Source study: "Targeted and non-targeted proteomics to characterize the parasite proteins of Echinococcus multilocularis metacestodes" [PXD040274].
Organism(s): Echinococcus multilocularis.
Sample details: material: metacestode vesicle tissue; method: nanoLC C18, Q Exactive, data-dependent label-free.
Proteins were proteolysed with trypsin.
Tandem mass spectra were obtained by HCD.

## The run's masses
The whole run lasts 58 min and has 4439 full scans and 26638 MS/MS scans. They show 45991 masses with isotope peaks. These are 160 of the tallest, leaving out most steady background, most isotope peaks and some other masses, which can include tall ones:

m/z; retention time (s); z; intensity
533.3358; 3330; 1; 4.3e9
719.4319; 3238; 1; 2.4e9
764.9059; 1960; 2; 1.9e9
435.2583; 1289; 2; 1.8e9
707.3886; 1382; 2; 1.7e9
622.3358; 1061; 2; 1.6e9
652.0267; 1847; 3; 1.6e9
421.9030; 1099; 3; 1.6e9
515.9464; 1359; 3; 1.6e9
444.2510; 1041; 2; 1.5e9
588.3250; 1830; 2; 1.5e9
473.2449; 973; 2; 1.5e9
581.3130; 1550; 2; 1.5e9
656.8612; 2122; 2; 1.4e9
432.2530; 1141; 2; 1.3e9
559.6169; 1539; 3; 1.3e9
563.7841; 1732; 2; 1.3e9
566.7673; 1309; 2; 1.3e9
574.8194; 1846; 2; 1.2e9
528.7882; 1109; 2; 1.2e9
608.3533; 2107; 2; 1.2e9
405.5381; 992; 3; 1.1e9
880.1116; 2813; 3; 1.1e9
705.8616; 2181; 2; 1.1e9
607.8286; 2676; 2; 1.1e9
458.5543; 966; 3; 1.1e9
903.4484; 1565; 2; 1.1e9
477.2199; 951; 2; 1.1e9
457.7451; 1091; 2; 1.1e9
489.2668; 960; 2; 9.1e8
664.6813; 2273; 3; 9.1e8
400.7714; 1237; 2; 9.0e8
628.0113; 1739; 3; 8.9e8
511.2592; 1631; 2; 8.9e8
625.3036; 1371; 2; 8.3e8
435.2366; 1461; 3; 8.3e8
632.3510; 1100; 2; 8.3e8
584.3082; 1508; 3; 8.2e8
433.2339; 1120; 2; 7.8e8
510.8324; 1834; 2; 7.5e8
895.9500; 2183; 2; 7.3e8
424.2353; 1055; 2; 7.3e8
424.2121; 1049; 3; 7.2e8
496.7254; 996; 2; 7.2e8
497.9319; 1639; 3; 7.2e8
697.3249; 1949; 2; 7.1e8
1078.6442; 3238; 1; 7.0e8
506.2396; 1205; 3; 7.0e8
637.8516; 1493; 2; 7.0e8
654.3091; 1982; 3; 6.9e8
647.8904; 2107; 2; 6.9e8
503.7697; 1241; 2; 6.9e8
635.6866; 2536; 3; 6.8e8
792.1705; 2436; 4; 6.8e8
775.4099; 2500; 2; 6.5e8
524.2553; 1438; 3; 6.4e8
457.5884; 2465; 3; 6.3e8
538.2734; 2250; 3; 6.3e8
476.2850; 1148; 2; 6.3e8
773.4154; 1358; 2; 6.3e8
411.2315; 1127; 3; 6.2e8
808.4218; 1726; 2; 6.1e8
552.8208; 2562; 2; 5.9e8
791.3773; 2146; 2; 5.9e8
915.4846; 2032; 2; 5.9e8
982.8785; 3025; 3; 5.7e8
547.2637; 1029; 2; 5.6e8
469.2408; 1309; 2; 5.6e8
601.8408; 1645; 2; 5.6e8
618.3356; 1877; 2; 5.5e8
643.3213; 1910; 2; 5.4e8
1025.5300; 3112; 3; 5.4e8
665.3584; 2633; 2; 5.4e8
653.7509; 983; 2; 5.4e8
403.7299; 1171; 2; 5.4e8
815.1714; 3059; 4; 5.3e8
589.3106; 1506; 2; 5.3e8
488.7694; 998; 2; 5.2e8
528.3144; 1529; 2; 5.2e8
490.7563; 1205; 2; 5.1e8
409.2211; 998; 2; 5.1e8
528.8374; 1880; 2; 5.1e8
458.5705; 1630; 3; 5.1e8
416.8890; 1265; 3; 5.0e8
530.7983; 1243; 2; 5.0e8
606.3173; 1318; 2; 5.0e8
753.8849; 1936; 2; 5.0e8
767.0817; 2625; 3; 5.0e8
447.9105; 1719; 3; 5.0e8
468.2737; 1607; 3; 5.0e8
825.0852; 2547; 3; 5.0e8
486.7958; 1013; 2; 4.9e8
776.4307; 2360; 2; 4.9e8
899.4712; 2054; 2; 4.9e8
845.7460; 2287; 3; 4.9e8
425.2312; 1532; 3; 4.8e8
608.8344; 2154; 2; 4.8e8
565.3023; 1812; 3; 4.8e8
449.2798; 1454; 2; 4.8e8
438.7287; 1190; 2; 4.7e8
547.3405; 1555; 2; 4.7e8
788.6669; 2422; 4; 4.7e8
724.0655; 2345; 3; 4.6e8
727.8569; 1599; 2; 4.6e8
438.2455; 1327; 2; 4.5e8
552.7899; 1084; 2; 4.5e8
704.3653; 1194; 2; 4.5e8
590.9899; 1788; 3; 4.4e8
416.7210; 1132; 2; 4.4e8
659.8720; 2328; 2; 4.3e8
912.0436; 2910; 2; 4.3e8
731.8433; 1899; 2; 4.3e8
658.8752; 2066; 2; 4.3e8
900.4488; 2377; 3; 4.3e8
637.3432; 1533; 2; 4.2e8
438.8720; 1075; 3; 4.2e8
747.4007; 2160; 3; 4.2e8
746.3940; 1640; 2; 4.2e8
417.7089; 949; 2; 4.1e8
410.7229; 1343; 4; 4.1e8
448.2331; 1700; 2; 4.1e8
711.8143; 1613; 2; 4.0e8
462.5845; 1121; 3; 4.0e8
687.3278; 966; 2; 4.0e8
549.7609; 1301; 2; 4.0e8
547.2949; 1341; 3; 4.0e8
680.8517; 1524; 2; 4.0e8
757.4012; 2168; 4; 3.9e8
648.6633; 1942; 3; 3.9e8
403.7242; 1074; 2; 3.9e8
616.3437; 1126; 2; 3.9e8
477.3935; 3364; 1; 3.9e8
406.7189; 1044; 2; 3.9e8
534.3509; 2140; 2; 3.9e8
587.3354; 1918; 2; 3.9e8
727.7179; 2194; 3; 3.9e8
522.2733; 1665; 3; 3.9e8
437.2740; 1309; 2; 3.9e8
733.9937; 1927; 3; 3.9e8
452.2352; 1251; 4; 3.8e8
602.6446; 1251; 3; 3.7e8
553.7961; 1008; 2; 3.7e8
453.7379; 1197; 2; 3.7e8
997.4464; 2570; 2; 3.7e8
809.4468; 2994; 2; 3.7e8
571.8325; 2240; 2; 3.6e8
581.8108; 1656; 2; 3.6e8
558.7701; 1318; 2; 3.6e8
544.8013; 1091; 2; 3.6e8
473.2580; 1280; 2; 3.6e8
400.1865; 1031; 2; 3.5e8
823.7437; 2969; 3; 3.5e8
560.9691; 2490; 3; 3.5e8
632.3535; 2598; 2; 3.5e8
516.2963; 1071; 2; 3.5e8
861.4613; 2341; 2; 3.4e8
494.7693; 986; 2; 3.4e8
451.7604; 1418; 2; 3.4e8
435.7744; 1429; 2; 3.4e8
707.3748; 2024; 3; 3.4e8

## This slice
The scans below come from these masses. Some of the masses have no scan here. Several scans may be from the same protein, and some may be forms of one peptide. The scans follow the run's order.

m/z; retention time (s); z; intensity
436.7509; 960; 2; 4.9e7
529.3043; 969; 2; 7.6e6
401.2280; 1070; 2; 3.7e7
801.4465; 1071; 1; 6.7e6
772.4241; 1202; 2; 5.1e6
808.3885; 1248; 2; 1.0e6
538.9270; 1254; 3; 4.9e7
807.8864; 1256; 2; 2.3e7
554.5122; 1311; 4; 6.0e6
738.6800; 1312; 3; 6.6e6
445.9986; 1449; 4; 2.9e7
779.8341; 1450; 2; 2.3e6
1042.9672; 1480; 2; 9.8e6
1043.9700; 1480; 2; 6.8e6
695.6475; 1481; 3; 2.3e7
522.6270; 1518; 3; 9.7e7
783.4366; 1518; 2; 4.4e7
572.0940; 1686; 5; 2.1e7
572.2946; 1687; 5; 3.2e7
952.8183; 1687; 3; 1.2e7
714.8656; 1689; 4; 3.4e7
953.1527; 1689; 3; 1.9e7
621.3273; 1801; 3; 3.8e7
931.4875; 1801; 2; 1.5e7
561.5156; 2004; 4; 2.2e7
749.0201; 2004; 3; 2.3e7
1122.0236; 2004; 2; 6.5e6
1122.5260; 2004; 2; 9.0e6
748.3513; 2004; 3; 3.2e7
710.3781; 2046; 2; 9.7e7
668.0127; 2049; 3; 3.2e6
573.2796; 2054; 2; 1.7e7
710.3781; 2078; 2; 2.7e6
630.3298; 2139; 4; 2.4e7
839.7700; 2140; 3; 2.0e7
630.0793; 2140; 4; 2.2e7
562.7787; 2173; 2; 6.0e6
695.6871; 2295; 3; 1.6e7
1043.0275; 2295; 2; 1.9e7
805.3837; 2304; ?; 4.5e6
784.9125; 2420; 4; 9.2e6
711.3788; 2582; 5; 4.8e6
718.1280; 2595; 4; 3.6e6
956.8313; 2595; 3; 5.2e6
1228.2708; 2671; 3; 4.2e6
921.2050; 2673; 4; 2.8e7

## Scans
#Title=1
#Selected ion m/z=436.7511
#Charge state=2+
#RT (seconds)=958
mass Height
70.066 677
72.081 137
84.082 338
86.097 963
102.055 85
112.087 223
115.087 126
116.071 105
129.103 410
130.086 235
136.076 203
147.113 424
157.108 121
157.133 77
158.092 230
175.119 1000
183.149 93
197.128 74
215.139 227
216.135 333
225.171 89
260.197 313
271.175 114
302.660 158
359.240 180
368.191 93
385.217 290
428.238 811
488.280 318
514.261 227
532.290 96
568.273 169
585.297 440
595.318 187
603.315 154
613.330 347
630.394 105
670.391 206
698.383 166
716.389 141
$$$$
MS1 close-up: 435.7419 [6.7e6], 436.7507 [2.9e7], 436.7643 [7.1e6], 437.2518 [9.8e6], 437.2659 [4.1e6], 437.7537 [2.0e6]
Annotated peaks: {"175.119": "y1", "359.240": "y3", "488.280": "y4", "603.315": "y5", "716.389": "y6", "385.217": "b3", "514.261": "b4", "585.297": "b5", "698.383": "b6", "157.108": "y1-H2O", "158.092": "y1-NH3", "271.175": "y2-NH3", "368.191": "b3-NH3", "568.273": "b5-NH3", "670.391": "a6", "428.238": "precursor-NH3++", "86.097": "imm. L/I", "102.055": "imm. E", "112.087": "imm. R-NH3"}
Rank 1: RLDEAIR (prob. 0.99)

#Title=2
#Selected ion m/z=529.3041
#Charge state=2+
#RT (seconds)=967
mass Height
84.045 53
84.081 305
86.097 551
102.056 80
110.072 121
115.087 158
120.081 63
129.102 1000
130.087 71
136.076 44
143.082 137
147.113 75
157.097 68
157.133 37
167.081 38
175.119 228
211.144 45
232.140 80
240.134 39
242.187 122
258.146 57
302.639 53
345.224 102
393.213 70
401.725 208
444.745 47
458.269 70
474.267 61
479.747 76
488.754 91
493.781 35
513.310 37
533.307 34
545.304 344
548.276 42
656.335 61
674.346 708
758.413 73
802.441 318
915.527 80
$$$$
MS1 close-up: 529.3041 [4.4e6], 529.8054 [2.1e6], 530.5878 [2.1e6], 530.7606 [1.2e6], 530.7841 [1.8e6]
Annotated peaks: {"175.119": "y1", "345.224": "y3", "474.267": "y4", "545.304": "y5", "674.346": "y6", "802.441": "y7", "401.725": "y7++", "915.527": "y8", "458.269": "y8++", "493.781": "y9++", "143.082": "b2", "656.335": "y6-H2O", "393.213": "y7-NH3++", "115.087": "a2", "240.134": "int KE-H2O", "242.187": "int LK", "258.146": "int KE", "84.045": "imm. E-H2O", "84.081": "imm. K-NH3", "86.097": "imm. L/I", "102.056": "imm. E"}
Rank 1: AALKEAEAVR (prob. 0.99)

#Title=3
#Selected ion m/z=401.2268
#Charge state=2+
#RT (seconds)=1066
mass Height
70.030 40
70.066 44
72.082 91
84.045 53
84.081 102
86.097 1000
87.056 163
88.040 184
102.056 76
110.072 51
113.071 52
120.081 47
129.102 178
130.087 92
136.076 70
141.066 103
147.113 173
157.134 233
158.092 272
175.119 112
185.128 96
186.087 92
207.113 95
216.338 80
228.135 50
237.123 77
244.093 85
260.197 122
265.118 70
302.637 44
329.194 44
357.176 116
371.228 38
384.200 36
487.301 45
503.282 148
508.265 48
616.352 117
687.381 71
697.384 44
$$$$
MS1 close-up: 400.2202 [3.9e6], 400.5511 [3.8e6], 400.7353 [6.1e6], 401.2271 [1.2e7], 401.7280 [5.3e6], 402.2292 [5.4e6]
Annotated peaks: {"147.113": "y1", "260.197": "y2", "503.282": "y4", "186.087": "b2", "129.102": "y1-H2O", "130.087": "y1-NH3", "371.228": "y3-H2O", "87.056": "a1", "158.092": "a2", "157.134": "int AI-CO", "185.128": "int AI", "228.135": "int IN", "244.093": "int NE", "357.176": "int INE", "84.045": "imm. E-H2O", "84.081": "imm. K-NH3", "86.097": "imm. L/I", "102.056": "imm. E"}
Rank 1: NAINELK (prob. 0.95)

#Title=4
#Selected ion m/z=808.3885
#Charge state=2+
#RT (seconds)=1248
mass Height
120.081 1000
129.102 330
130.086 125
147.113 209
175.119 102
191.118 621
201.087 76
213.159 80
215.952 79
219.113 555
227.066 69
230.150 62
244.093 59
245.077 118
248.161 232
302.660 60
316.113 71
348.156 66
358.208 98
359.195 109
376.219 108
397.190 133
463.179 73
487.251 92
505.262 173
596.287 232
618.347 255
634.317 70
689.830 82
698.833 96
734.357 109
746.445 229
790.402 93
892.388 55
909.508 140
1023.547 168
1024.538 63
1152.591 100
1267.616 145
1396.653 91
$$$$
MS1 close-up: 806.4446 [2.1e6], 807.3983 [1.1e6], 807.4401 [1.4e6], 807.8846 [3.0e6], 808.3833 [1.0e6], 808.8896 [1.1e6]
Annotated peaks: {"147.113": "y1", "248.161": "y2", "376.219": "y3", "505.262": "y4", "618.347": "y5", "746.445": "y6", "909.508": "y7", "1023.547": "y8", "1152.591": "y9", "1267.616": "y10", "634.317": "y10++", "1396.653": "y11", "698.833": "y11++", "734.357": "y12++", "219.113": "b2", "348.156": "b3", "463.179": "b4", "129.102": "y1-H2O", "130.086": "y1-NH3", "230.150": "y2-H2O", "358.208": "y3-H2O", "359.195": "y3-NH3", "487.251": "y4-H2O", "689.830": "y11-H2O++", "191.118": "a2", "201.087": "int AE", "227.066": "int ED-H2O", "244.093": "int EN", "245.077": "int ED", "316.113": "int AED", "120.081": "imm. F"}
Rank 1: FAEDENYKLEQTK at M+1 (prob. 0.99)

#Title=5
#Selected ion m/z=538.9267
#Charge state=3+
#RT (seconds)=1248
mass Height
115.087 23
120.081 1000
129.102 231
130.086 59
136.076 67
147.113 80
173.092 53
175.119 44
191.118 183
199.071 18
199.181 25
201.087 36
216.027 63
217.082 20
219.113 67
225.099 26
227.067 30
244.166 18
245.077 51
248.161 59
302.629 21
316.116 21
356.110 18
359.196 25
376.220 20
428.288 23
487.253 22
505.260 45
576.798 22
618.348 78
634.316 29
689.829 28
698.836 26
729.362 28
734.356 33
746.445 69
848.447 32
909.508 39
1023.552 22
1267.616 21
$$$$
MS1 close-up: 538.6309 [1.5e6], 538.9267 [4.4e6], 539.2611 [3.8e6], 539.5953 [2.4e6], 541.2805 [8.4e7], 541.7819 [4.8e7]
Annotated peaks: {"147.113": "y1", "248.161": "y2", "376.220": "y3", "505.260": "y4", "618.348": "y5", "746.445": "y6", "909.508": "y7", "1023.552": "y8", "576.798": "y9++", "1267.616": "y10", "634.316": "y10++", "698.836": "y11++", "734.356": "y12++", "219.113": "b2", "129.102": "y1-H2O", "130.086": "y1-NH3", "359.196": "y3-NH3", "487.253": "y4-H2O", "689.829": "y11-H2O++", "191.118": "a2", "173.092": "int AE-CO", "201.087": "int AE", "217.082": "int ED-CO", "227.067": "int ED-H2O", "245.077": "int ED", "316.116": "int AED", "120.081": "imm. F", "136.076": "imm. Y"}
Rank 1: FAEDENYKLEQTK (prob. 0.99)

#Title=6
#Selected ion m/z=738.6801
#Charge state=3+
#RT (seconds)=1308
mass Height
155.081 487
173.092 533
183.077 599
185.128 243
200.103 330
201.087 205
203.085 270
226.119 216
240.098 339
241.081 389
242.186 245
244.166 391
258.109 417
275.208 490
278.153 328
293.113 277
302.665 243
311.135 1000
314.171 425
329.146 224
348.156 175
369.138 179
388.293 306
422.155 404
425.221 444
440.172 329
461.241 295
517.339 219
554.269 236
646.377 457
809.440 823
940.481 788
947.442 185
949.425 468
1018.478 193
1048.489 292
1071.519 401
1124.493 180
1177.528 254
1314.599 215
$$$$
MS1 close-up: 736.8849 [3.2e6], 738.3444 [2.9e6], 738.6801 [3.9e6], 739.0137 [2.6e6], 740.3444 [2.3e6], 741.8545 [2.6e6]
Annotated peaks: {"275.208": "y2", "388.293": "y3", "517.339": "y4", "646.377": "y5", "809.440": "y6", "940.481": "y7", "1071.519": "y8", "1314.599": "y10", "201.087": "b2", "329.146": "b3", "183.077": "b2-H2O", "311.135": "b3-H2O", "440.172": "b4-H2O", "1124.493": "b10-H2O", "173.092": "a2", "200.103": "int AQ", "240.098": "int QE-H2O", "242.186": "int LK", "258.109": "int QE", "293.113": "int YE", "422.155": "int YEE"}
Rank 1: EAQEQANKNEMMYEELKK at M+1 (prob. 0.99)

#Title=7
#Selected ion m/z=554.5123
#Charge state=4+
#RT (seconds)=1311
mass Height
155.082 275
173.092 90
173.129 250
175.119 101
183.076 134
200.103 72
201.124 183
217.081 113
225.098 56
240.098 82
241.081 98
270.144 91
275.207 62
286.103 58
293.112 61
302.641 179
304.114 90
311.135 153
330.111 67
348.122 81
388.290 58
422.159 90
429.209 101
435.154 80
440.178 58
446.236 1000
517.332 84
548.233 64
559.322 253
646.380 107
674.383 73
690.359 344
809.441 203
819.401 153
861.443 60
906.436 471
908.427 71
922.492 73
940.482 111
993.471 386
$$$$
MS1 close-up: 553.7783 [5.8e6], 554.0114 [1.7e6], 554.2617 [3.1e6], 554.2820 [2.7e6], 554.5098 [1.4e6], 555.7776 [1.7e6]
Annotated peaks: {"275.207": "y2", "388.290": "y3", "517.332": "y4", "646.380": "y5", "809.441": "y6", "940.482": "y7", "183.076": "b2-H2O", "311.135": "b3-H2O", "440.178": "b4-H2O", "173.092": "a2"}
Rank 1: EAQEQANKNEMMYEELKK at M+2 (prob. 0.90)

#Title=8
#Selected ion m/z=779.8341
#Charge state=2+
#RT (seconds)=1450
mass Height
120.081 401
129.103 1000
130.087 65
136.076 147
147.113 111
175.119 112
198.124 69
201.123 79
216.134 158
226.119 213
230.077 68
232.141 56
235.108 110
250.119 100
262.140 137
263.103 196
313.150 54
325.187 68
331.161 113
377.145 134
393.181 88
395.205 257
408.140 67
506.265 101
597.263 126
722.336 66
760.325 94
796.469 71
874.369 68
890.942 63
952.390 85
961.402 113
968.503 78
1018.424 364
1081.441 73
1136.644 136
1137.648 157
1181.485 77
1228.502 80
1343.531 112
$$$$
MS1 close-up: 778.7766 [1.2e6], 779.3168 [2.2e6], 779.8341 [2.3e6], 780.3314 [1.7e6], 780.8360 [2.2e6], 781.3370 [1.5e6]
Annotated peaks: {"147.113": "y1", "262.140": "y2", "393.181": "y3", "506.265": "y4", "722.336": "y6", "952.390": "y8", "1081.441": "y9", "1228.502": "y10", "1343.531": "y11", "216.134": "b2", "331.161": "b3", "129.103": "y1-H2O", "130.087": "y1-NH3", "198.124": "b2-H2O", "313.150": "b3-H2O", "120.081": "imm. F"}
Rank 1: SKDFEDDTDLMDK (prob. 0.99)

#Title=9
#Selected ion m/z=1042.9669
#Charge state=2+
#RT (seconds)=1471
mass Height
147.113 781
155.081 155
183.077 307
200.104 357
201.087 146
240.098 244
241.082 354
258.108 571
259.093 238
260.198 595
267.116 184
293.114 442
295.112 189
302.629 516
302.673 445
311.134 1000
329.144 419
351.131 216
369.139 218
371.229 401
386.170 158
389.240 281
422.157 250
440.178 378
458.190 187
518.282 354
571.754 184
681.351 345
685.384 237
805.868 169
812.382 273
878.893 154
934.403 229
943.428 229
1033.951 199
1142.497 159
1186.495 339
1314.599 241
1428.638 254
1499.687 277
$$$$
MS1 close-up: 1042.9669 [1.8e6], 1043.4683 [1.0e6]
Annotated peaks: {"147.113": "y1", "260.198": "y2", "389.240": "y3", "518.282": "y4", "681.351": "y5", "812.382": "y6", "943.428": "y7", "1186.495": "y9", "1314.599": "y10", "1428.638": "y11", "1499.687": "y12", "878.893": "y14++", "201.087": "b2", "329.144": "b3", "458.190": "b4", "1142.497": "b10", "571.754": "b10++", "371.229": "y3-H2O", "805.868": "y13-NH3++", "934.403": "y15-NH3++", "183.077": "b2-H2O", "311.134": "b3-H2O", "440.178": "b4-H2O", "1033.951": "precursor-H2O++", "200.104": "int AQ", "240.098": "int QE-H2O", "241.082": "int EE-H2O", "258.108": "int QE", "259.093": "int EE", "267.116": "int MY-CO", "293.114": "int YE", "295.112": "int MY", "422.157": "int YEE"}
Rank 1: EAQEQANKNEMMYEELK (prob. 0.99)

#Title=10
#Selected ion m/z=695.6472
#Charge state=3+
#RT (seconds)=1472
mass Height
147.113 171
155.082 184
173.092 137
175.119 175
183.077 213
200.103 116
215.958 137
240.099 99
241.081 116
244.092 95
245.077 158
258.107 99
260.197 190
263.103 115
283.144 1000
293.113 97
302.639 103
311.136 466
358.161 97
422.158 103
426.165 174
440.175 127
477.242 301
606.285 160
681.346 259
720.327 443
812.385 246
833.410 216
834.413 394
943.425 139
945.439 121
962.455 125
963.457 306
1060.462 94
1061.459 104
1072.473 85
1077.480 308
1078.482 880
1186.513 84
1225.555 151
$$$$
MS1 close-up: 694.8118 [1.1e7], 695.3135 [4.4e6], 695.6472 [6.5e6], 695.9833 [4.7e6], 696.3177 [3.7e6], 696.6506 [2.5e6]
The same neutral mass as scan 9, at another charge and at about the same time. The peaks in common include scan 9's y1, y2, y5, y6, y7 and y9.
Annotated peaks: {"147.113": "y1", "260.197": "y2", "681.346": "y5", "812.385": "y6", "943.425": "y7", "1072.473": "y8", "1186.513": "y9", "183.077": "b2-H2O", "311.136": "b3-H2O", "440.175": "b4-H2O", "173.092": "a2", "422.158": "int YEE"}
Rank 1: EAQEQANKNEMMYEELK (prob. 0.90)

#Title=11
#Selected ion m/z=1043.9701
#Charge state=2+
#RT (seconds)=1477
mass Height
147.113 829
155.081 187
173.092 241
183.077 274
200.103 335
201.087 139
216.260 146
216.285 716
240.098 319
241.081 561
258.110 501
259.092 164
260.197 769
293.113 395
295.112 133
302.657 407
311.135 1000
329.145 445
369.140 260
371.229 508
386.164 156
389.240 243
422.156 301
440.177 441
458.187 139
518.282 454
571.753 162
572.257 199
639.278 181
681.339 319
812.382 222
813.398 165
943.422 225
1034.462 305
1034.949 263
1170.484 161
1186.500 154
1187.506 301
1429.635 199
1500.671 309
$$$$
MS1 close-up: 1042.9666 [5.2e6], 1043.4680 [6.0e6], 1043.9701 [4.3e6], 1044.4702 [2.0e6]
Annotated peaks: {"147.113": "y1", "260.197": "y2", "389.240": "y3", "518.282": "y4", "681.339": "y5", "812.382": "y6", "943.422": "y7", "1186.500": "y9", "1429.635": "y11", "1500.671": "y12", "201.087": "b2", "329.145": "b3", "458.187": "b4", "371.229": "y3-H2O", "183.077": "b2-H2O", "311.135": "b3-H2O", "440.177": "b4-H2O", "639.278": "b6-H2O", "173.092": "a2", "1034.462": "precursor-H2O++", "1034.949": "precursor-NH3++", "200.103": "int AQ", "240.098": "int QE-H2O", "241.081": "int EE-H2O", "258.110": "int QE", "259.092": "int EE", "293.113": "int YE", "295.112": "int MY", "386.164": "int QEQ", "422.156": "int YEE", "1187.506": "y9 isotope"}
Rank 1: EAQEQAN[+0.9840]KNEMMYEELK at M+1 (prob. 0.45) or EAQEQANKNEMMYEELK at M+2 (prob. 0.25) or EAQEQANKN[+0.9840]EMMYEELK at M+1 (prob. 0.20)

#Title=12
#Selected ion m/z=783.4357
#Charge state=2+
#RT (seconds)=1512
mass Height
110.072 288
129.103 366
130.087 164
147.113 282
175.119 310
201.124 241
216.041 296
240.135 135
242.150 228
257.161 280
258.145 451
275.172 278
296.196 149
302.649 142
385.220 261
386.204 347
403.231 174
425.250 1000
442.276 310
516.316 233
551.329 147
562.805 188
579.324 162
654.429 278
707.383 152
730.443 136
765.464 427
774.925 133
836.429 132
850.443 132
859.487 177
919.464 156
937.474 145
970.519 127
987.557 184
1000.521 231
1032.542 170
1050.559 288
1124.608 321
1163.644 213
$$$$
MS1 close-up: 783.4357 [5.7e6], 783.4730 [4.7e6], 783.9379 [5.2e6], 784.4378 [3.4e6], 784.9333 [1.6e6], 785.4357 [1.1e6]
Annotated peaks: {"147.113": "y1", "275.172": "y2", "403.231": "y3", "516.316": "y4", "730.443": "y6", "859.487": "y7", "987.557": "y8", "1124.608": "y9", "562.805": "y9++", "201.124": "b2", "579.324": "b5", "707.383": "b6", "836.429": "b7", "937.474": "b8", "1050.559": "b9", "1163.644": "b10", "129.103": "y1-H2O", "130.087": "y1-NH3", "257.161": "y2-H2O", "258.145": "y2-NH3", "385.220": "y3-H2O", "386.204": "y3-NH3", "970.519": "y8-NH3", "296.196": "b3-H2O", "919.464": "b8-H2O", "1032.542": "b9-H2O", "551.329": "a5", "774.925": "precursor-NH3++", "242.150": "int LQ", "110.072": "imm. H"}
Rank 1: LSLQHQETLLQQK (prob. 0.99)

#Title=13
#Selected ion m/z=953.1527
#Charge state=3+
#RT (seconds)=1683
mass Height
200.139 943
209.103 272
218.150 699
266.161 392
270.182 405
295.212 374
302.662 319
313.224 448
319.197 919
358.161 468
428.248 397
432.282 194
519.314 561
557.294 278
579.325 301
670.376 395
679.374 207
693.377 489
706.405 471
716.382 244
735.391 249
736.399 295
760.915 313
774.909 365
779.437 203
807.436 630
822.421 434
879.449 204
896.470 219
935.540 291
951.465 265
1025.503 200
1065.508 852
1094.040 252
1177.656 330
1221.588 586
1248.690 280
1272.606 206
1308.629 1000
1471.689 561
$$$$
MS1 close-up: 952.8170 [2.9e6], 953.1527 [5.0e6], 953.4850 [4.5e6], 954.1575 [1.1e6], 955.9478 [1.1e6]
Annotated peaks: {"218.150": "y2", "319.197": "y3", "432.282": "y4", "519.314": "y5", "735.391": "y7", "822.421": "y8", "951.465": "y9", "1065.508": "y10", "1221.588": "y12", "1308.629": "y13", "1471.689": "y14", "1025.503": "y19++", "1094.040": "y20++", "1272.606": "y23++", "200.139": "b2", "313.224": "b3", "428.248": "b4", "557.294": "b5", "670.376": "b6", "807.436": "b7", "935.540": "b8", "1177.656": "b10", "1248.690": "b11", "693.377": "b12++", "774.909": "b13++", "896.470": "b16++", "295.212": "b3-H2O", "779.437": "a7", "209.103": "int AH", "266.161": "int HK", "358.161": "int LDE", "736.399": "y7 isotope"}
Rank 1: AKLDEIHKLEAHYSGVNESSESLTAK at M+1 (prob. 0.99)

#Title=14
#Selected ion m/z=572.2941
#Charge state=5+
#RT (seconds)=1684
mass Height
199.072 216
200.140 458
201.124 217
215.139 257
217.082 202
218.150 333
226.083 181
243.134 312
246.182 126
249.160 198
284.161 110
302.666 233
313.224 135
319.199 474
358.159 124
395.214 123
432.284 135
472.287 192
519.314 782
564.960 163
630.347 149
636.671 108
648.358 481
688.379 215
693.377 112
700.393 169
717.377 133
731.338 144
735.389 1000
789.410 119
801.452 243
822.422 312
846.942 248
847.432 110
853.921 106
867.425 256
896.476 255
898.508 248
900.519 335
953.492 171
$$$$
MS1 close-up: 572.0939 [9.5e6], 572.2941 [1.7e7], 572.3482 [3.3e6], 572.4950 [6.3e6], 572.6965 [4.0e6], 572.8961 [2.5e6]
Annotated peaks: {"218.150": "y2", "319.199": "y3", "432.284": "y4", "519.314": "y5", "648.358": "y6", "735.389": "y7", "822.422": "y8", "200.140": "b2", "313.224": "b3", "693.377": "b12++", "846.942": "b15++", "564.960": "b15+++", "896.476": "b16++", "953.492": "b17++", "201.124": "y2-NH3", "630.347": "y6-H2O", "717.377": "y7-H2O", "395.214": "b7-H2O++", "199.072": "int ES-H2O", "215.139": "int LT", "217.082": "int ES", "243.134": "int EI", "358.159": "int LDE"}
Rank 1: AKLDEIHKLEAHYSGVNESSESLTAK at M+1 (prob. 0.99)

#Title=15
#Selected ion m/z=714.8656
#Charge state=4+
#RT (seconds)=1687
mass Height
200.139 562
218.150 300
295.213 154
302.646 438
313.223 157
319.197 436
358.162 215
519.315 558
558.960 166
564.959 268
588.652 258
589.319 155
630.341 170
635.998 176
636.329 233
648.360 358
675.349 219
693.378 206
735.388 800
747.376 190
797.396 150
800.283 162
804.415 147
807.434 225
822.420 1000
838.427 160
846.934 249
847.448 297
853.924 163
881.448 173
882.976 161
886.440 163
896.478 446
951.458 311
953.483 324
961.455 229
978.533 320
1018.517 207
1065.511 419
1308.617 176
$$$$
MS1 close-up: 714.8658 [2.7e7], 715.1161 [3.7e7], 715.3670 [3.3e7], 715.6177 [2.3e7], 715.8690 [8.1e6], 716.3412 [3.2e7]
Annotated peaks: {"218.150": "y2", "319.197": "y3", "519.315": "y5", "648.360": "y6", "735.388": "y7", "822.420": "y8", "951.458": "y9", "1065.511": "y10", "1308.617": "y13", "961.455": "y18++", "886.440": "y24+++", "200.139": "b2", "313.223": "b3", "807.434": "b7", "693.378": "b12++", "846.934": "b15++", "564.959": "b15+++", "896.478": "b16++", "953.483": "b17++", "635.998": "b17+++", "630.341": "y6-H2O", "804.415": "y8-H2O", "295.213": "b3-H2O", "838.427": "b15-NH3++", "358.162": "int LDE", "636.329": "b17+++ isotope"}
Rank 1: AKLDEIHKLEAHYSGVNESSESLTAK (prob. 0.99)

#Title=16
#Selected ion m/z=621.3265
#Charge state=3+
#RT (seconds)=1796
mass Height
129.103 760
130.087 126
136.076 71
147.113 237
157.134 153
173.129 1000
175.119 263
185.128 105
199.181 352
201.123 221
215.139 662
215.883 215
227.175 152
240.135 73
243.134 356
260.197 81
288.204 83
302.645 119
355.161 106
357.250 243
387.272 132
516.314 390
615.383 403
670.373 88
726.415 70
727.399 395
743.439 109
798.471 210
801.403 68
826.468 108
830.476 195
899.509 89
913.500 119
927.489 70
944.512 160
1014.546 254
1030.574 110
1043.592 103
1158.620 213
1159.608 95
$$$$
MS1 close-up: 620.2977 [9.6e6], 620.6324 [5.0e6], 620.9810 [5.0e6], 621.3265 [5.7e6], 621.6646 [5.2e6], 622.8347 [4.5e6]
Annotated peaks: {"175.119": "y1", "288.204": "y2", "387.272": "y3", "516.314": "y4", "615.383": "y5", "743.439": "y6", "830.476": "y7", "944.512": "y8", "1043.592": "y9", "1158.620": "y10", "243.134": "b2", "726.415": "y6-NH3", "927.489": "y8-NH3", "215.139": "a2"}
Rank 1: LEEGFKDVNSQVEVLR (prob. 0.99)

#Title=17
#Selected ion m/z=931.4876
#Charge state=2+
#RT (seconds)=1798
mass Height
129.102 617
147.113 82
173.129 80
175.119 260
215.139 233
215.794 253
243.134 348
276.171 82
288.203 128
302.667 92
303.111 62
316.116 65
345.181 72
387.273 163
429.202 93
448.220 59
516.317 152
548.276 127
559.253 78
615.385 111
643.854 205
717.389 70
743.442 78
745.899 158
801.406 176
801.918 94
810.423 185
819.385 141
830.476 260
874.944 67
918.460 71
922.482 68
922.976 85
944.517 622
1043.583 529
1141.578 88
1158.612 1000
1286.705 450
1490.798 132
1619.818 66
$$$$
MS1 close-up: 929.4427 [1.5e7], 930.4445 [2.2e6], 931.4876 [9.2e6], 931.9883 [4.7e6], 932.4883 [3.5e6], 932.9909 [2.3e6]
Same neutral mass as scan 16, in a different charge state and at about the same time. The peaks in common include scan 16's y3, y4, y5, y6, y7, y8, y9 and y10.
Annotated peaks: {"175.119": "y1", "288.203": "y2", "387.273": "y3", "516.317": "y4", "615.385": "y5", "743.442": "y6", "830.476": "y7", "944.517": "y8", "1043.583": "y9", "1158.612": "y10", "1286.705": "y11", "643.854": "y11++", "717.389": "y12++", "1490.798": "y13", "745.899": "y13++", "1619.818": "y14", "810.423": "y14++", "874.944": "y15++", "243.134": "b2", "429.202": "b4", "819.385": "b7", "918.460": "b8", "1141.578": "y10-NH3", "801.406": "y14-H2O++", "801.918": "y14-NH3++", "215.139": "a2", "922.482": "precursor-H2O++", "922.976": "precursor-NH3++", "276.171": "int FK", "316.116": "int EEG", "448.220": "int GFKD"}
Rank 1: LEEGFKDVNSQVEVLR (prob. 0.99)

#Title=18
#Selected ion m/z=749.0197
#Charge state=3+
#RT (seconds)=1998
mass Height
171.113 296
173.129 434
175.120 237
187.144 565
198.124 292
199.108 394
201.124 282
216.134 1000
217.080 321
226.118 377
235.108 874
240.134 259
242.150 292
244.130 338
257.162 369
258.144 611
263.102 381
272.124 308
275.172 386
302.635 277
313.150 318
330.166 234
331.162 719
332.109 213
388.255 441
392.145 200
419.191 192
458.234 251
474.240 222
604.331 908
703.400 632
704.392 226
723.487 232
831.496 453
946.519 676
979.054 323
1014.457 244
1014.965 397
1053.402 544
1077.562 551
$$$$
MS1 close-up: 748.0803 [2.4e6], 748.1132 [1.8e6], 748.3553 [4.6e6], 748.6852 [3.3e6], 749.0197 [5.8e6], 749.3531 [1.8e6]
Annotated peaks: {"275.172": "y2", "388.255": "y3", "604.331": "y5", "703.400": "y6", "831.496": "y7", "946.519": "y8", "1077.562": "y9", "1014.457": "y17++", "216.134": "b2", "331.162": "b3", "1053.402": "b9", "257.162": "y2-H2O", "258.144": "y2-NH3", "198.124": "b2-H2O", "199.108": "b2-NH3", "313.150": "b3-H2O", "217.080": "int DT", "235.108": "int DF-CO", "242.150": "int LQ", "244.130": "int KD", "263.102": "int DF", "330.166": "int TDL", "332.109": "int DDT", "392.145": "int DFE", "474.240": "int MDKV", "1014.965": "y17++ isotope"}
Rank 1: SKDFEDDTDLMDKVSELQK at M+2 (prob. 0.99)

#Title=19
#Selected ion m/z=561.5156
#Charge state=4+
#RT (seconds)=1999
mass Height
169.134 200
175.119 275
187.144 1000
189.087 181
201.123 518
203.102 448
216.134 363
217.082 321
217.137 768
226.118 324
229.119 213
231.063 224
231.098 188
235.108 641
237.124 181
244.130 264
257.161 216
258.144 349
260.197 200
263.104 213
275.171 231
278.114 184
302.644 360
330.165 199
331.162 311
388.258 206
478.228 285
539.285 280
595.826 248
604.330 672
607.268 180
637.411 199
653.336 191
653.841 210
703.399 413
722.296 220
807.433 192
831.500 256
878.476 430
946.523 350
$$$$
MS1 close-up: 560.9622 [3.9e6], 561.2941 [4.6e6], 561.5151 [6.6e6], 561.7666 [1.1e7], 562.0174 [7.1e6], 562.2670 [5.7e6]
Against scan 8, this peptide measures about 684.38 Da heavier. The peaks in common include scan 8's b2 and b3. Shifted by that mass: scan 8's y1 to 831.500 (y7 here), y2 to 946.523 (y8 here).
Annotated peaks: {"275.171": "y2", "388.258": "y3", "604.330": "y5", "703.399": "y6", "831.500": "y7", "946.523": "y8", "539.285": "y9++", "595.826": "y10++", "653.336": "y11++", "216.134": "b2", "331.162": "b3", "478.228": "b4", "607.268": "b5", "722.296": "b6", "257.161": "y2-H2O", "258.144": "y2-NH3", "330.165": "int TDL", "653.841": "y11++ isotope"}
Rank 1: SKDFEDDTDLMDKVSELQK (prob. 0.99)

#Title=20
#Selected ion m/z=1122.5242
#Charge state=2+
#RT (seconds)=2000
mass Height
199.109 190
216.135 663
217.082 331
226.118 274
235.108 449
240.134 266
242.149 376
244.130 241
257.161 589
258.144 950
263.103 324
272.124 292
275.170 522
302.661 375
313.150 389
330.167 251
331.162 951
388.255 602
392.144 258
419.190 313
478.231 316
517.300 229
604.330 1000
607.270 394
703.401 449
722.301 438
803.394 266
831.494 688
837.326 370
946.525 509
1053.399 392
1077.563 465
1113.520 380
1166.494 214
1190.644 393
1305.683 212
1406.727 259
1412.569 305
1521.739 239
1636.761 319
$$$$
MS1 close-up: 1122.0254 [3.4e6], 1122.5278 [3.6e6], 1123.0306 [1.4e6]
Annotated peaks: {"275.170": "y2", "388.255": "y3", "517.300": "y4", "604.330": "y5", "703.401": "y6", "831.494": "y7", "946.525": "y8", "1077.563": "y9", "1190.644": "y10", "1305.683": "y11", "1406.727": "y12", "1521.739": "y13", "1636.761": "y14", "216.135": "b2", "331.162": "b3", "478.231": "b4", "607.270": "b5", "722.301": "b6", "837.326": "b7", "1053.399": "b9", "1166.494": "b10", "1412.569": "b12", "257.161": "y2-H2O", "258.144": "y2-NH3", "199.109": "b2-NH3", "313.150": "b3-H2O", "1113.520": "precursor-NH3++", "217.082": "int DT", "235.108": "int DF-CO", "242.149": "int LQ", "244.130": "int KD", "263.103": "int DF", "330.167": "int TDL", "392.144": "int DFE"}
Rank 1: SKDFEDDTDLMDKVSELQK at M+1 (prob. 0.99)

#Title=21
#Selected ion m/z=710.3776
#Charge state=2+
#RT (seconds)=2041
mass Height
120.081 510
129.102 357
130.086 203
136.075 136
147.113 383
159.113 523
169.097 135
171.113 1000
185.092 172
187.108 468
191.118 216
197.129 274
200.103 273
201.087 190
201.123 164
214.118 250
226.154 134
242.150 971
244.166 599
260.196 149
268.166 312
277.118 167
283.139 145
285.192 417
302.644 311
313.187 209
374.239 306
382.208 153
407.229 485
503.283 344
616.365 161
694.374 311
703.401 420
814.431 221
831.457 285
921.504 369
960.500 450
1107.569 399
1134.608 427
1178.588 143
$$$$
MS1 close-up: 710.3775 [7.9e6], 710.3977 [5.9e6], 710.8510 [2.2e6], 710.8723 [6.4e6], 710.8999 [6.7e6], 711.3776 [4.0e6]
Annotated peaks: {"147.113": "y1", "260.196": "y2", "374.239": "y3", "503.283": "y4", "616.365": "y5", "703.401": "y6", "831.457": "y7", "960.500": "y8", "1107.569": "y9", "171.113": "b2", "242.150": "b3", "313.187": "b4", "129.102": "y1-H2O", "130.086": "y1-NH3", "814.431": "y7-NH3", "407.229": "y7-H2O++", "285.192": "a4", "200.103": "int GAA", "201.123": "int SI", "277.118": "int FE", "120.081": "imm. F"}
Rank 1: LGAAFEQSIENLK (prob. 0.99)

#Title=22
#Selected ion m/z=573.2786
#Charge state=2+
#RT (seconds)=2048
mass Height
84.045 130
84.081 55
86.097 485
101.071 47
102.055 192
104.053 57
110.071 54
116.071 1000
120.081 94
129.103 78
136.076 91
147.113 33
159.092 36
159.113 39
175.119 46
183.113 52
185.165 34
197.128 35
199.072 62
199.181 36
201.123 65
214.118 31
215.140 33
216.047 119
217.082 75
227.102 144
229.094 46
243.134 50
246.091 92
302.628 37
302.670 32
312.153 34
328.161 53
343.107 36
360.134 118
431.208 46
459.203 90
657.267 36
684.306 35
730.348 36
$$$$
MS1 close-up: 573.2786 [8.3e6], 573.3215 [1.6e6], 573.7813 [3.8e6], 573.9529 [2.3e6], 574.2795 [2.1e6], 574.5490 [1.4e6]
Annotated peaks: {"116.071": "y1", "246.091": "b2", "360.134": "b3", "459.203": "b4", "227.102": "y2-H2O", "343.107": "b3-NH3", "684.306": "b6-NH3", "431.208": "a4", "183.113": "int IS-H2O", "199.072": "int SE-H2O", "201.123": "int IS", "214.118": "int NV", "215.140": "int LE-CO", "217.082": "int SE", "229.094": "int NN", "243.134": "int LE", "328.161": "int NNV", "84.045": "imm. E-H2O", "86.097": "imm. L/I", "102.055": "imm. E", "104.053": "imm. M"}
Rank 1: MNNVLEISEP (prob. 0.65)

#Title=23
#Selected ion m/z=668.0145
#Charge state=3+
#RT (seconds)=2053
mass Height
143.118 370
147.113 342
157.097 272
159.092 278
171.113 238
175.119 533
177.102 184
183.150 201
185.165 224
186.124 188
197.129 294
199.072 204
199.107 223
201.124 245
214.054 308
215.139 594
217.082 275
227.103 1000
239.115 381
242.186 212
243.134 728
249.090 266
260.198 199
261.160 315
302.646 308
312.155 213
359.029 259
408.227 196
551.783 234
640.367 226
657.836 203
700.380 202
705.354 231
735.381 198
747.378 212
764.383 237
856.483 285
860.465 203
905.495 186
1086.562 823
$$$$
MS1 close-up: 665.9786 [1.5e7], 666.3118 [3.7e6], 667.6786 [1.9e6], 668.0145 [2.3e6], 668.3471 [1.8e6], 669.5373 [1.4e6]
Annotated peaks: {"242.186": "b2", "856.483": "b7", "657.836": "b11++", "227.103": "y2-H2O"}
Rank 1: IKDEIEKMNNVLEISEP at M+1 (prob. 0.60)

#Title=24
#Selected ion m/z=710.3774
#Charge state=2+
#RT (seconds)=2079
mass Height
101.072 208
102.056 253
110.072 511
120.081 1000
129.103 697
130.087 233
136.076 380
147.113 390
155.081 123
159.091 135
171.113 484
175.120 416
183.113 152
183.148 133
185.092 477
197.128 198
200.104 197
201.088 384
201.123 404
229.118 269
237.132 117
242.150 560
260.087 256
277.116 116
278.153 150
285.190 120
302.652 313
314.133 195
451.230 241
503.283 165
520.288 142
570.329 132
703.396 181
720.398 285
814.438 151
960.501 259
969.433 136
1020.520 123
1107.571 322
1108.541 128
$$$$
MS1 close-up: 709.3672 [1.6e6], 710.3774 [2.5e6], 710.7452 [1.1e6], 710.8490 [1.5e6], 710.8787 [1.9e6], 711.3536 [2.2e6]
The same precursor as scan 21. Recurring here: that scan's b2, b3, y1, y4, y6, y8 and y9.
Annotated peaks: {"147.113": "y1", "503.283": "y4", "703.396": "y6", "960.501": "y8", "1107.571": "y9", "171.113": "b2", "242.150": "b3", "129.103": "y1-H2O", "130.087": "y1-NH3", "814.438": "y7-NH3", "200.104": "int GAA", "101.072": "imm. Q", "102.056": "imm. E", "120.081": "imm. F"}
Rank 1: LGAAFEQSIENLK (prob. 0.99)

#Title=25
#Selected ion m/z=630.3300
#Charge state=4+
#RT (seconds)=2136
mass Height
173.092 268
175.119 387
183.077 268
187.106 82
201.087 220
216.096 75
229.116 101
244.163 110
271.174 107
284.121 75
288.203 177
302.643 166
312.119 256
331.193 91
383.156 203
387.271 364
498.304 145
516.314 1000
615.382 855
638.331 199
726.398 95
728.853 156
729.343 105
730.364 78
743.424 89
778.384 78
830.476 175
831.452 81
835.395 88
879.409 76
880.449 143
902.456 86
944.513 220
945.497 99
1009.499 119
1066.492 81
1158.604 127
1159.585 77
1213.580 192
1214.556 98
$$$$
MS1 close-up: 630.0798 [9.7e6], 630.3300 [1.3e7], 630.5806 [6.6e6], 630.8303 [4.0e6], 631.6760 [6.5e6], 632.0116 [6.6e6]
Annotated peaks: {"175.119": "y1", "288.203": "y2", "387.271": "y3", "516.314": "y4", "615.382": "y5", "830.476": "y7", "944.513": "y8", "1158.604": "y10", "201.087": "b2", "271.174": "y2-NH3", "498.304": "y4-H2O", "183.077": "b2-H2O", "312.119": "b3-H2O", "383.156": "b4-H2O", "638.331": "b6-H2O", "880.449": "b8-H2O", "1009.499": "b9-H2O", "1213.580": "b11-H2O", "728.853": "b13-H2O++", "729.343": "b13-NH3++", "173.092": "a2", "216.096": "int SQ", "229.116": "int VE"}
Rank 1: EAEAVRLEEGFKDVNSQVEVLR at M+1 (prob. 0.90)

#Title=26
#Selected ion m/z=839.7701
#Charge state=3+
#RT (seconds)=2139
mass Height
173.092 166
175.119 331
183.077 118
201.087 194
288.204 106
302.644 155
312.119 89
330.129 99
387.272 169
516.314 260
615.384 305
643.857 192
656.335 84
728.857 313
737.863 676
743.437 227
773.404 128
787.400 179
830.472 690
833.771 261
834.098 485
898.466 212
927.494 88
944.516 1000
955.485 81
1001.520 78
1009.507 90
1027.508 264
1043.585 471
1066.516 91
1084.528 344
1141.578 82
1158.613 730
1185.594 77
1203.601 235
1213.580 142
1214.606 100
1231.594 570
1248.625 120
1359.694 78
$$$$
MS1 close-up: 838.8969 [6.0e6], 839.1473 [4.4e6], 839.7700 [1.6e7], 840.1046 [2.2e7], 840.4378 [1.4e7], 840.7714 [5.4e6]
Against scan 17, this peptide measures about 655.33 Da heavier. The peaks in common include that scan's y4, y5, y6, y7, y8, y9, y10 and y11++. Shifted by that mass: that scan's b2 to 898.466 (b8 here), b4 to 1084.528 (b10 here).
Annotated peaks: {"175.119": "y1", "288.204": "y2", "387.272": "y3", "516.314": "y4", "615.384": "y5", "743.437": "y6", "830.472": "y7", "944.516": "y8", "1043.585": "y9", "1158.613": "y10", "643.857": "y11++", "201.087": "b2", "330.129": "b3", "656.335": "b6", "898.466": "b8", "1027.508": "b9", "1084.528": "b10", "1231.594": "b11", "1359.694": "b12", "737.863": "b13++", "787.400": "b14++", "927.494": "y8-NH3", "1141.578": "y10-NH3", "183.077": "b2-H2O", "312.119": "b3-H2O", "1066.516": "b10-H2O", "1213.580": "b11-H2O", "728.857": "b13-H2O++", "173.092": "a2", "1203.601": "a11", "833.771": "precursor-H2O+++", "834.098": "precursor-NH3+++"}
Rank 1: EAEAVRLEEGFKDVNSQVEVLR (prob. 0.99)

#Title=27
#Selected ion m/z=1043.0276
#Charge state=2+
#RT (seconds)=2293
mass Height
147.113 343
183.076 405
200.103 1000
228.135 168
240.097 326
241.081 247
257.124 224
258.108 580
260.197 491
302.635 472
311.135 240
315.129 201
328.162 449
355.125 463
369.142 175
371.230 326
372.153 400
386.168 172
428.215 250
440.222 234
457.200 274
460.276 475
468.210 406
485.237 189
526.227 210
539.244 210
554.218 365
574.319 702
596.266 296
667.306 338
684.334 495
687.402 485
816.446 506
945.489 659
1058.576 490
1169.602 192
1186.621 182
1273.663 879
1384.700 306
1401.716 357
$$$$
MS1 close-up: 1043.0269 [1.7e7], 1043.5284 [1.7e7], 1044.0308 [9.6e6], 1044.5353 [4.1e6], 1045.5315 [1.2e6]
Annotated peaks: {"147.113": "y1", "260.197": "y2", "460.276": "y4", "574.319": "y5", "687.402": "y6", "816.446": "y7", "945.489": "y8", "1058.576": "y9", "1186.621": "y10", "1273.663": "y11", "1401.716": "y12", "200.103": "b2", "328.162": "b3", "457.200": "b4", "684.334": "b6", "371.230": "y3-H2O", "1169.602": "y10-NH3", "1384.700": "y12-NH3", "183.076": "b2-NH3", "311.135": "b3-NH3", "554.218": "b5-NH3", "667.306": "b6-NH3", "228.135": "int NL", "240.097": "int QE-H2O", "257.124": "int QQ", "258.108": "int QE", "315.129": "int NAE", "372.153": "int QEN", "386.168": "int QQE", "428.215": "int ELNA", "485.237": "int QENL"}
Rank 1: AQQENLQSQIEELNAEIK (prob. 0.99)

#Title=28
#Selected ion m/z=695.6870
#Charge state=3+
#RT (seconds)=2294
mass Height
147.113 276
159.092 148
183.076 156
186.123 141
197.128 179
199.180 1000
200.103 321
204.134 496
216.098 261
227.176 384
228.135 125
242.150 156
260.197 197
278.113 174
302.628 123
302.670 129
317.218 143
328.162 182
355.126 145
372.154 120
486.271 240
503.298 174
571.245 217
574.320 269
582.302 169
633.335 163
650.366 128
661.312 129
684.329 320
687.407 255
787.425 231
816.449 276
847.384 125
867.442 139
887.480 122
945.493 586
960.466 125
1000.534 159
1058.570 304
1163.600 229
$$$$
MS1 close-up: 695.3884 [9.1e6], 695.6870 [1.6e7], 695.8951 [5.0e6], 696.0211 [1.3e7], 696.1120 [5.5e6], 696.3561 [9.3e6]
Same neutral mass as scan 27, at another charge and at about the same time. Shared peaks include that scan's b6, y1, y2, y5, y6, y7, y8 and y9.
Annotated peaks: {"147.113": "y1", "260.197": "y2", "574.320": "y5", "687.407": "y6", "816.449": "y7", "945.493": "y8", "1058.570": "y9", "200.103": "b2", "328.162": "b3", "571.245": "b5", "684.329": "b6", "183.076": "b2-NH3", "372.154": "int QEN"}
Rank 1: AQQENLQSQIEELNAEIK (prob. 0.99)

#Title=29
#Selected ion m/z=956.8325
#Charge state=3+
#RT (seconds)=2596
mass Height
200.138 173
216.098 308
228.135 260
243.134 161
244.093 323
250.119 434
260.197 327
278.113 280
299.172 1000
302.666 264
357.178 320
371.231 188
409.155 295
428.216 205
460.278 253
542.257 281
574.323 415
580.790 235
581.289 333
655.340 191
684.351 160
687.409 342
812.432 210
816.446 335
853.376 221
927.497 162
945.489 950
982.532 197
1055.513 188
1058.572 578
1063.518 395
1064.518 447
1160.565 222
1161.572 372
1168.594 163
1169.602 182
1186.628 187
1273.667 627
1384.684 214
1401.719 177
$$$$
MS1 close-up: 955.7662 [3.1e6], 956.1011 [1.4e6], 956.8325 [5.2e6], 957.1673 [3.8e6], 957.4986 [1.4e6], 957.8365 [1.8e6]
Annotated peaks: {"260.197": "y2", "460.278": "y4", "574.323": "y5", "687.409": "y6", "816.446": "y7", "945.489": "y8", "1058.572": "y9", "1186.628": "y10", "1273.667": "y11", "1401.719": "y12", "299.172": "b3", "542.257": "b5", "655.340": "b6", "982.532": "b9", "371.231": "y3-H2O", "1169.602": "y10-NH3", "1384.684": "y12-NH3", "200.138": "int KA", "216.098": "int QS", "228.135": "int IN", "243.134": "int EL", "244.093": "int NE", "357.178": "int INE", "428.216": "int AINE"}
Rank 1: NAINELKAQQENLQSQIEELNAEIK at M+1 (prob. 0.98)

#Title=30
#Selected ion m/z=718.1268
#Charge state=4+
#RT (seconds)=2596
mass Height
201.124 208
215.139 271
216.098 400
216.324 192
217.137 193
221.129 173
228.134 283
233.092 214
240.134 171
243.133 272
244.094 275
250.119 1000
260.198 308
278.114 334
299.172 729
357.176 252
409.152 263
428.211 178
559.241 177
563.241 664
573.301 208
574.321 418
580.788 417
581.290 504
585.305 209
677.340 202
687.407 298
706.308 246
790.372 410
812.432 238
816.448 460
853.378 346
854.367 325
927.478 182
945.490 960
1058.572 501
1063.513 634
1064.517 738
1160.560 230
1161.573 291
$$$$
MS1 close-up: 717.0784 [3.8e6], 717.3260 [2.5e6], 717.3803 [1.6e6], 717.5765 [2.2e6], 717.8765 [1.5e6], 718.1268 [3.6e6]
Annotated peaks: {"260.198": "y2", "574.321": "y5", "687.407": "y6", "816.448": "y7", "945.490": "y8", "1058.572": "y9", "299.172": "b3", "677.340": "b12++", "927.478": "y8-H2O", "585.305": "y10-NH3++", "357.176": "int INE"}
Rank 1: NAINELKAQQENLQSQIEELNAEIK at M+2 (prob. 0.90)

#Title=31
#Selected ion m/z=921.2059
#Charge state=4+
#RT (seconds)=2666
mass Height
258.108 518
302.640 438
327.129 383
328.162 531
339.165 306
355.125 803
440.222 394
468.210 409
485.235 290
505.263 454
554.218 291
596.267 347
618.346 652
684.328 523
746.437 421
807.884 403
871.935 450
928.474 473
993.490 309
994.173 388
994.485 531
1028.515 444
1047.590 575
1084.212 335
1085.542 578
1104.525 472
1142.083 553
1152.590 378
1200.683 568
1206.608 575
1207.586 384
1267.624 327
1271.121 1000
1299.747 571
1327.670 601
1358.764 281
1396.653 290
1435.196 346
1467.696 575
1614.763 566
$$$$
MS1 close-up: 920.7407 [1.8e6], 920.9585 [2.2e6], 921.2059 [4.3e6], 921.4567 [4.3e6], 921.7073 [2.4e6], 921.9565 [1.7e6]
Annotated peaks: {"505.263": "y4", "618.346": "y5", "746.437": "y6", "1152.590": "y9", "1267.624": "y10", "1396.653": "y11", "1467.696": "y12", "1614.763": "y13", "807.884": "y13++", "871.935": "y14++", "928.474": "y15++", "1028.515": "y17++", "1085.542": "y18++", "1142.083": "y19++", "1206.608": "y20++", "1271.121": "y21++", "1327.670": "y22++", "1435.196": "y24++", "328.162": "b3", "684.328": "b6", "1207.586": "b21++", "554.218": "b5-NH3", "258.108": "int QE", "485.235": "int QENL"}
Rank 1: AQQENLQSQIEELNAEIKFAEDENYKLEQTK at M+1 (prob. 0.98)

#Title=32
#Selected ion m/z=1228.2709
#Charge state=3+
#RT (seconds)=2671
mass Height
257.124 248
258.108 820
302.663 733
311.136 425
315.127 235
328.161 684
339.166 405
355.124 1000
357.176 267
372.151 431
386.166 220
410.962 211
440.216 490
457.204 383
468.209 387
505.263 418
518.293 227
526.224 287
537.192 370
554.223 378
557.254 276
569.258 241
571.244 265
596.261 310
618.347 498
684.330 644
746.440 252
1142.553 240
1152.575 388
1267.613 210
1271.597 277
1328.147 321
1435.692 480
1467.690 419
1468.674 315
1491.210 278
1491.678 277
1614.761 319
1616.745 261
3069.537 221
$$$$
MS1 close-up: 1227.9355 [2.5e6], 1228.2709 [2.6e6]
Annotated peaks: {"505.263": "y4", "618.347": "y5", "746.440": "y6", "1152.575": "y9", "1267.613": "y10", "1467.690": "y12", "1614.761": "y13", "1142.553": "y19++", "1271.597": "y21++", "1328.147": "y22++", "1435.692": "y24++", "328.161": "b3", "457.204": "b4", "571.244": "b5", "684.330": "b6", "1468.674": "b25++", "1491.210": "y25-NH3++", "311.136": "b3-NH3", "554.223": "b5-NH3", "257.124": "int QQ", "258.108": "int QE", "339.166": "int ENL-H2O", "357.176": "int ENL", "372.151": "int QEN", "386.166": "int QQE", "518.293": "int EIKF"}
Rank 1: AQQENLQSQIEELN[+0.9840]AEIKFAEDENYKLEQTK at M+1 (prob. 0.90)

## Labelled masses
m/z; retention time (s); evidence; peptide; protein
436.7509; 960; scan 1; RLDEAIR; Tropomyosin (A0A068Y6X9)
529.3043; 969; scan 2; AALKEAEAVR; Tropomyosin (A0A068Y6X9)
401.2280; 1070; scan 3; NAINELK; Tropomyosin (A0A068Y6X9)
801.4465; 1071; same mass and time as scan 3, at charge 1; NAINELK; Tropomyosin (A0A068Y6X9)
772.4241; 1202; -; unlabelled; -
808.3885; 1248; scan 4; FAEDENYKLEQTK at M+1; Tropomyosin (A0A068Y6X9)
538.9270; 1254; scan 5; FAEDENYKLEQTK; Tropomyosin (A0A068Y6X9)
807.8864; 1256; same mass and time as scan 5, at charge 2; FAEDENYKLEQTK; Tropomyosin (A0A068Y6X9)
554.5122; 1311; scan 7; EAQEQANKNEMMYEELKK at M+2; Tropomyosin (A0A068Y6X9)
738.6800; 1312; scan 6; EAQEQANKNEMMYEELKK at M+1; Tropomyosin (A0A068Y6X9)
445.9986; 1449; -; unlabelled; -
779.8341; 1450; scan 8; SKDFEDDTDLMDK; Tropomyosin (A0A068Y6X9)
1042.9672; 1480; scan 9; EAQEQANKNEMMYEELK; Tropomyosin (A0A068Y6X9)
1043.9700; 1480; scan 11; EAQEQAN[+0.9840]KNEMMYEELK at M+1 (uncertain); Tropomyosin (A0A068Y6X9)
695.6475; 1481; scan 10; EAQEQANKNEMMYEELK; Tropomyosin (A0A068Y6X9)
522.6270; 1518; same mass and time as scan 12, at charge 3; LSLQHQETLLQQK; Tropomyosin (A0A068Y6X9)
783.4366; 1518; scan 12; LSLQHQETLLQQK; Tropomyosin (A0A068Y6X9)
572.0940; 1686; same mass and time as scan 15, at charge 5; AKLDEIHKLEAHYSGVNESSESLTAK; Tropomyosin (A0A068Y6X9)
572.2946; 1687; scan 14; AKLDEIHKLEAHYSGVNESSESLTAK at M+1; Tropomyosin (A0A068Y6X9)
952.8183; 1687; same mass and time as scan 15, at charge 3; AKLDEIHKLEAHYSGVNESSESLTAK; Tropomyosin (A0A068Y6X9)
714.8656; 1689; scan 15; AKLDEIHKLEAHYSGVNESSESLTAK; Tropomyosin (A0A068Y6X9)
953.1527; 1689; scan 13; AKLDEIHKLEAHYSGVNESSESLTAK at M+1; Tropomyosin (A0A068Y6X9)
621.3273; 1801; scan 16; LEEGFKDVNSQVEVLR; Tropomyosin (A0A068Y6X9)
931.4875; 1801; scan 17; LEEGFKDVNSQVEVLR; Tropomyosin (A0A068Y6X9)
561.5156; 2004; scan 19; SKDFEDDTDLMDKVSELQK; Tropomyosin (A0A068Y6X9)
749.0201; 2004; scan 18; SKDFEDDTDLMDKVSELQK at M+2; Tropomyosin (A0A068Y6X9)
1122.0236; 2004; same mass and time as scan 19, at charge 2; SKDFEDDTDLMDKVSELQK; Tropomyosin (A0A068Y6X9)
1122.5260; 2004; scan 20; SKDFEDDTDLMDKVSELQK at M+1; Tropomyosin (A0A068Y6X9)
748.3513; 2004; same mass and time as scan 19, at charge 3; SKDFEDDTDLMDKVSELQK; Tropomyosin (A0A068Y6X9)
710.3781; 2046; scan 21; LGAAFEQSIENLK; Tropomyosin (A0A068Y6X9)
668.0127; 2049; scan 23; IKDEIEKMNNVLEISEP at M+1 (uncertain); Tropomyosin (A0A068Y6X9), if the peptide is right
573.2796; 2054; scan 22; MNNVLEISEP (uncertain); Tropomyosin (A0A068Y6X9), if the peptide is right
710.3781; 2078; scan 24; LGAAFEQSIENLK; Tropomyosin (A0A068Y6X9)
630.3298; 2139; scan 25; EAEAVRLEEGFKDVNSQVEVLR at M+1; Tropomyosin (A0A068Y6X9)
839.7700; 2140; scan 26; EAEAVRLEEGFKDVNSQVEVLR; Tropomyosin (A0A068Y6X9)
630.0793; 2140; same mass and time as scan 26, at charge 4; EAEAVRLEEGFKDVNSQVEVLR; Tropomyosin (A0A068Y6X9)
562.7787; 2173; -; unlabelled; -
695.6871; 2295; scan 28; AQQENLQSQIEELNAEIK; Tropomyosin (A0A068Y6X9)
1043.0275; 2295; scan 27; AQQENLQSQIEELNAEIK; Tropomyosin (A0A068Y6X9)
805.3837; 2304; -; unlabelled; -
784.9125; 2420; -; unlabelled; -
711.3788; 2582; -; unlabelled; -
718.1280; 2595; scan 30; NAINELKAQQENLQSQIEELNAEIK at M+2; Tropomyosin (A0A068Y6X9)
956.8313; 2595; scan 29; NAINELKAQQENLQSQIEELNAEIK at M+1; Tropomyosin (A0A068Y6X9)
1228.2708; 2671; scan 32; AQQENLQSQIEELN[+0.9840]AEIKFAEDENYKLEQTK at M+1; Tropomyosin (A0A068Y6X9)
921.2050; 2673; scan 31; AQQENLQSQIEELNAEIKFAEDENYKLEQTK at M+1; Tropomyosin (A0A068Y6X9)

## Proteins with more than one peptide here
- Scans 1, 2, 3, 4, 5, 6, 7, 8, 9, 10, 11, 12, 13, 14, 15, 16, 17, 18, 19, 20, 21, 24, 25, 26, 27, 28, 29, 30, 31 and 32: 16 peptides of Tropomyosin (EmuJ_000787700, A0A068Y6X9). These scans cover residues 6-56, 66-91, 108-125, 141-192 and 200-212 of its 241 residues. Scans 22 and 23 may belong here too.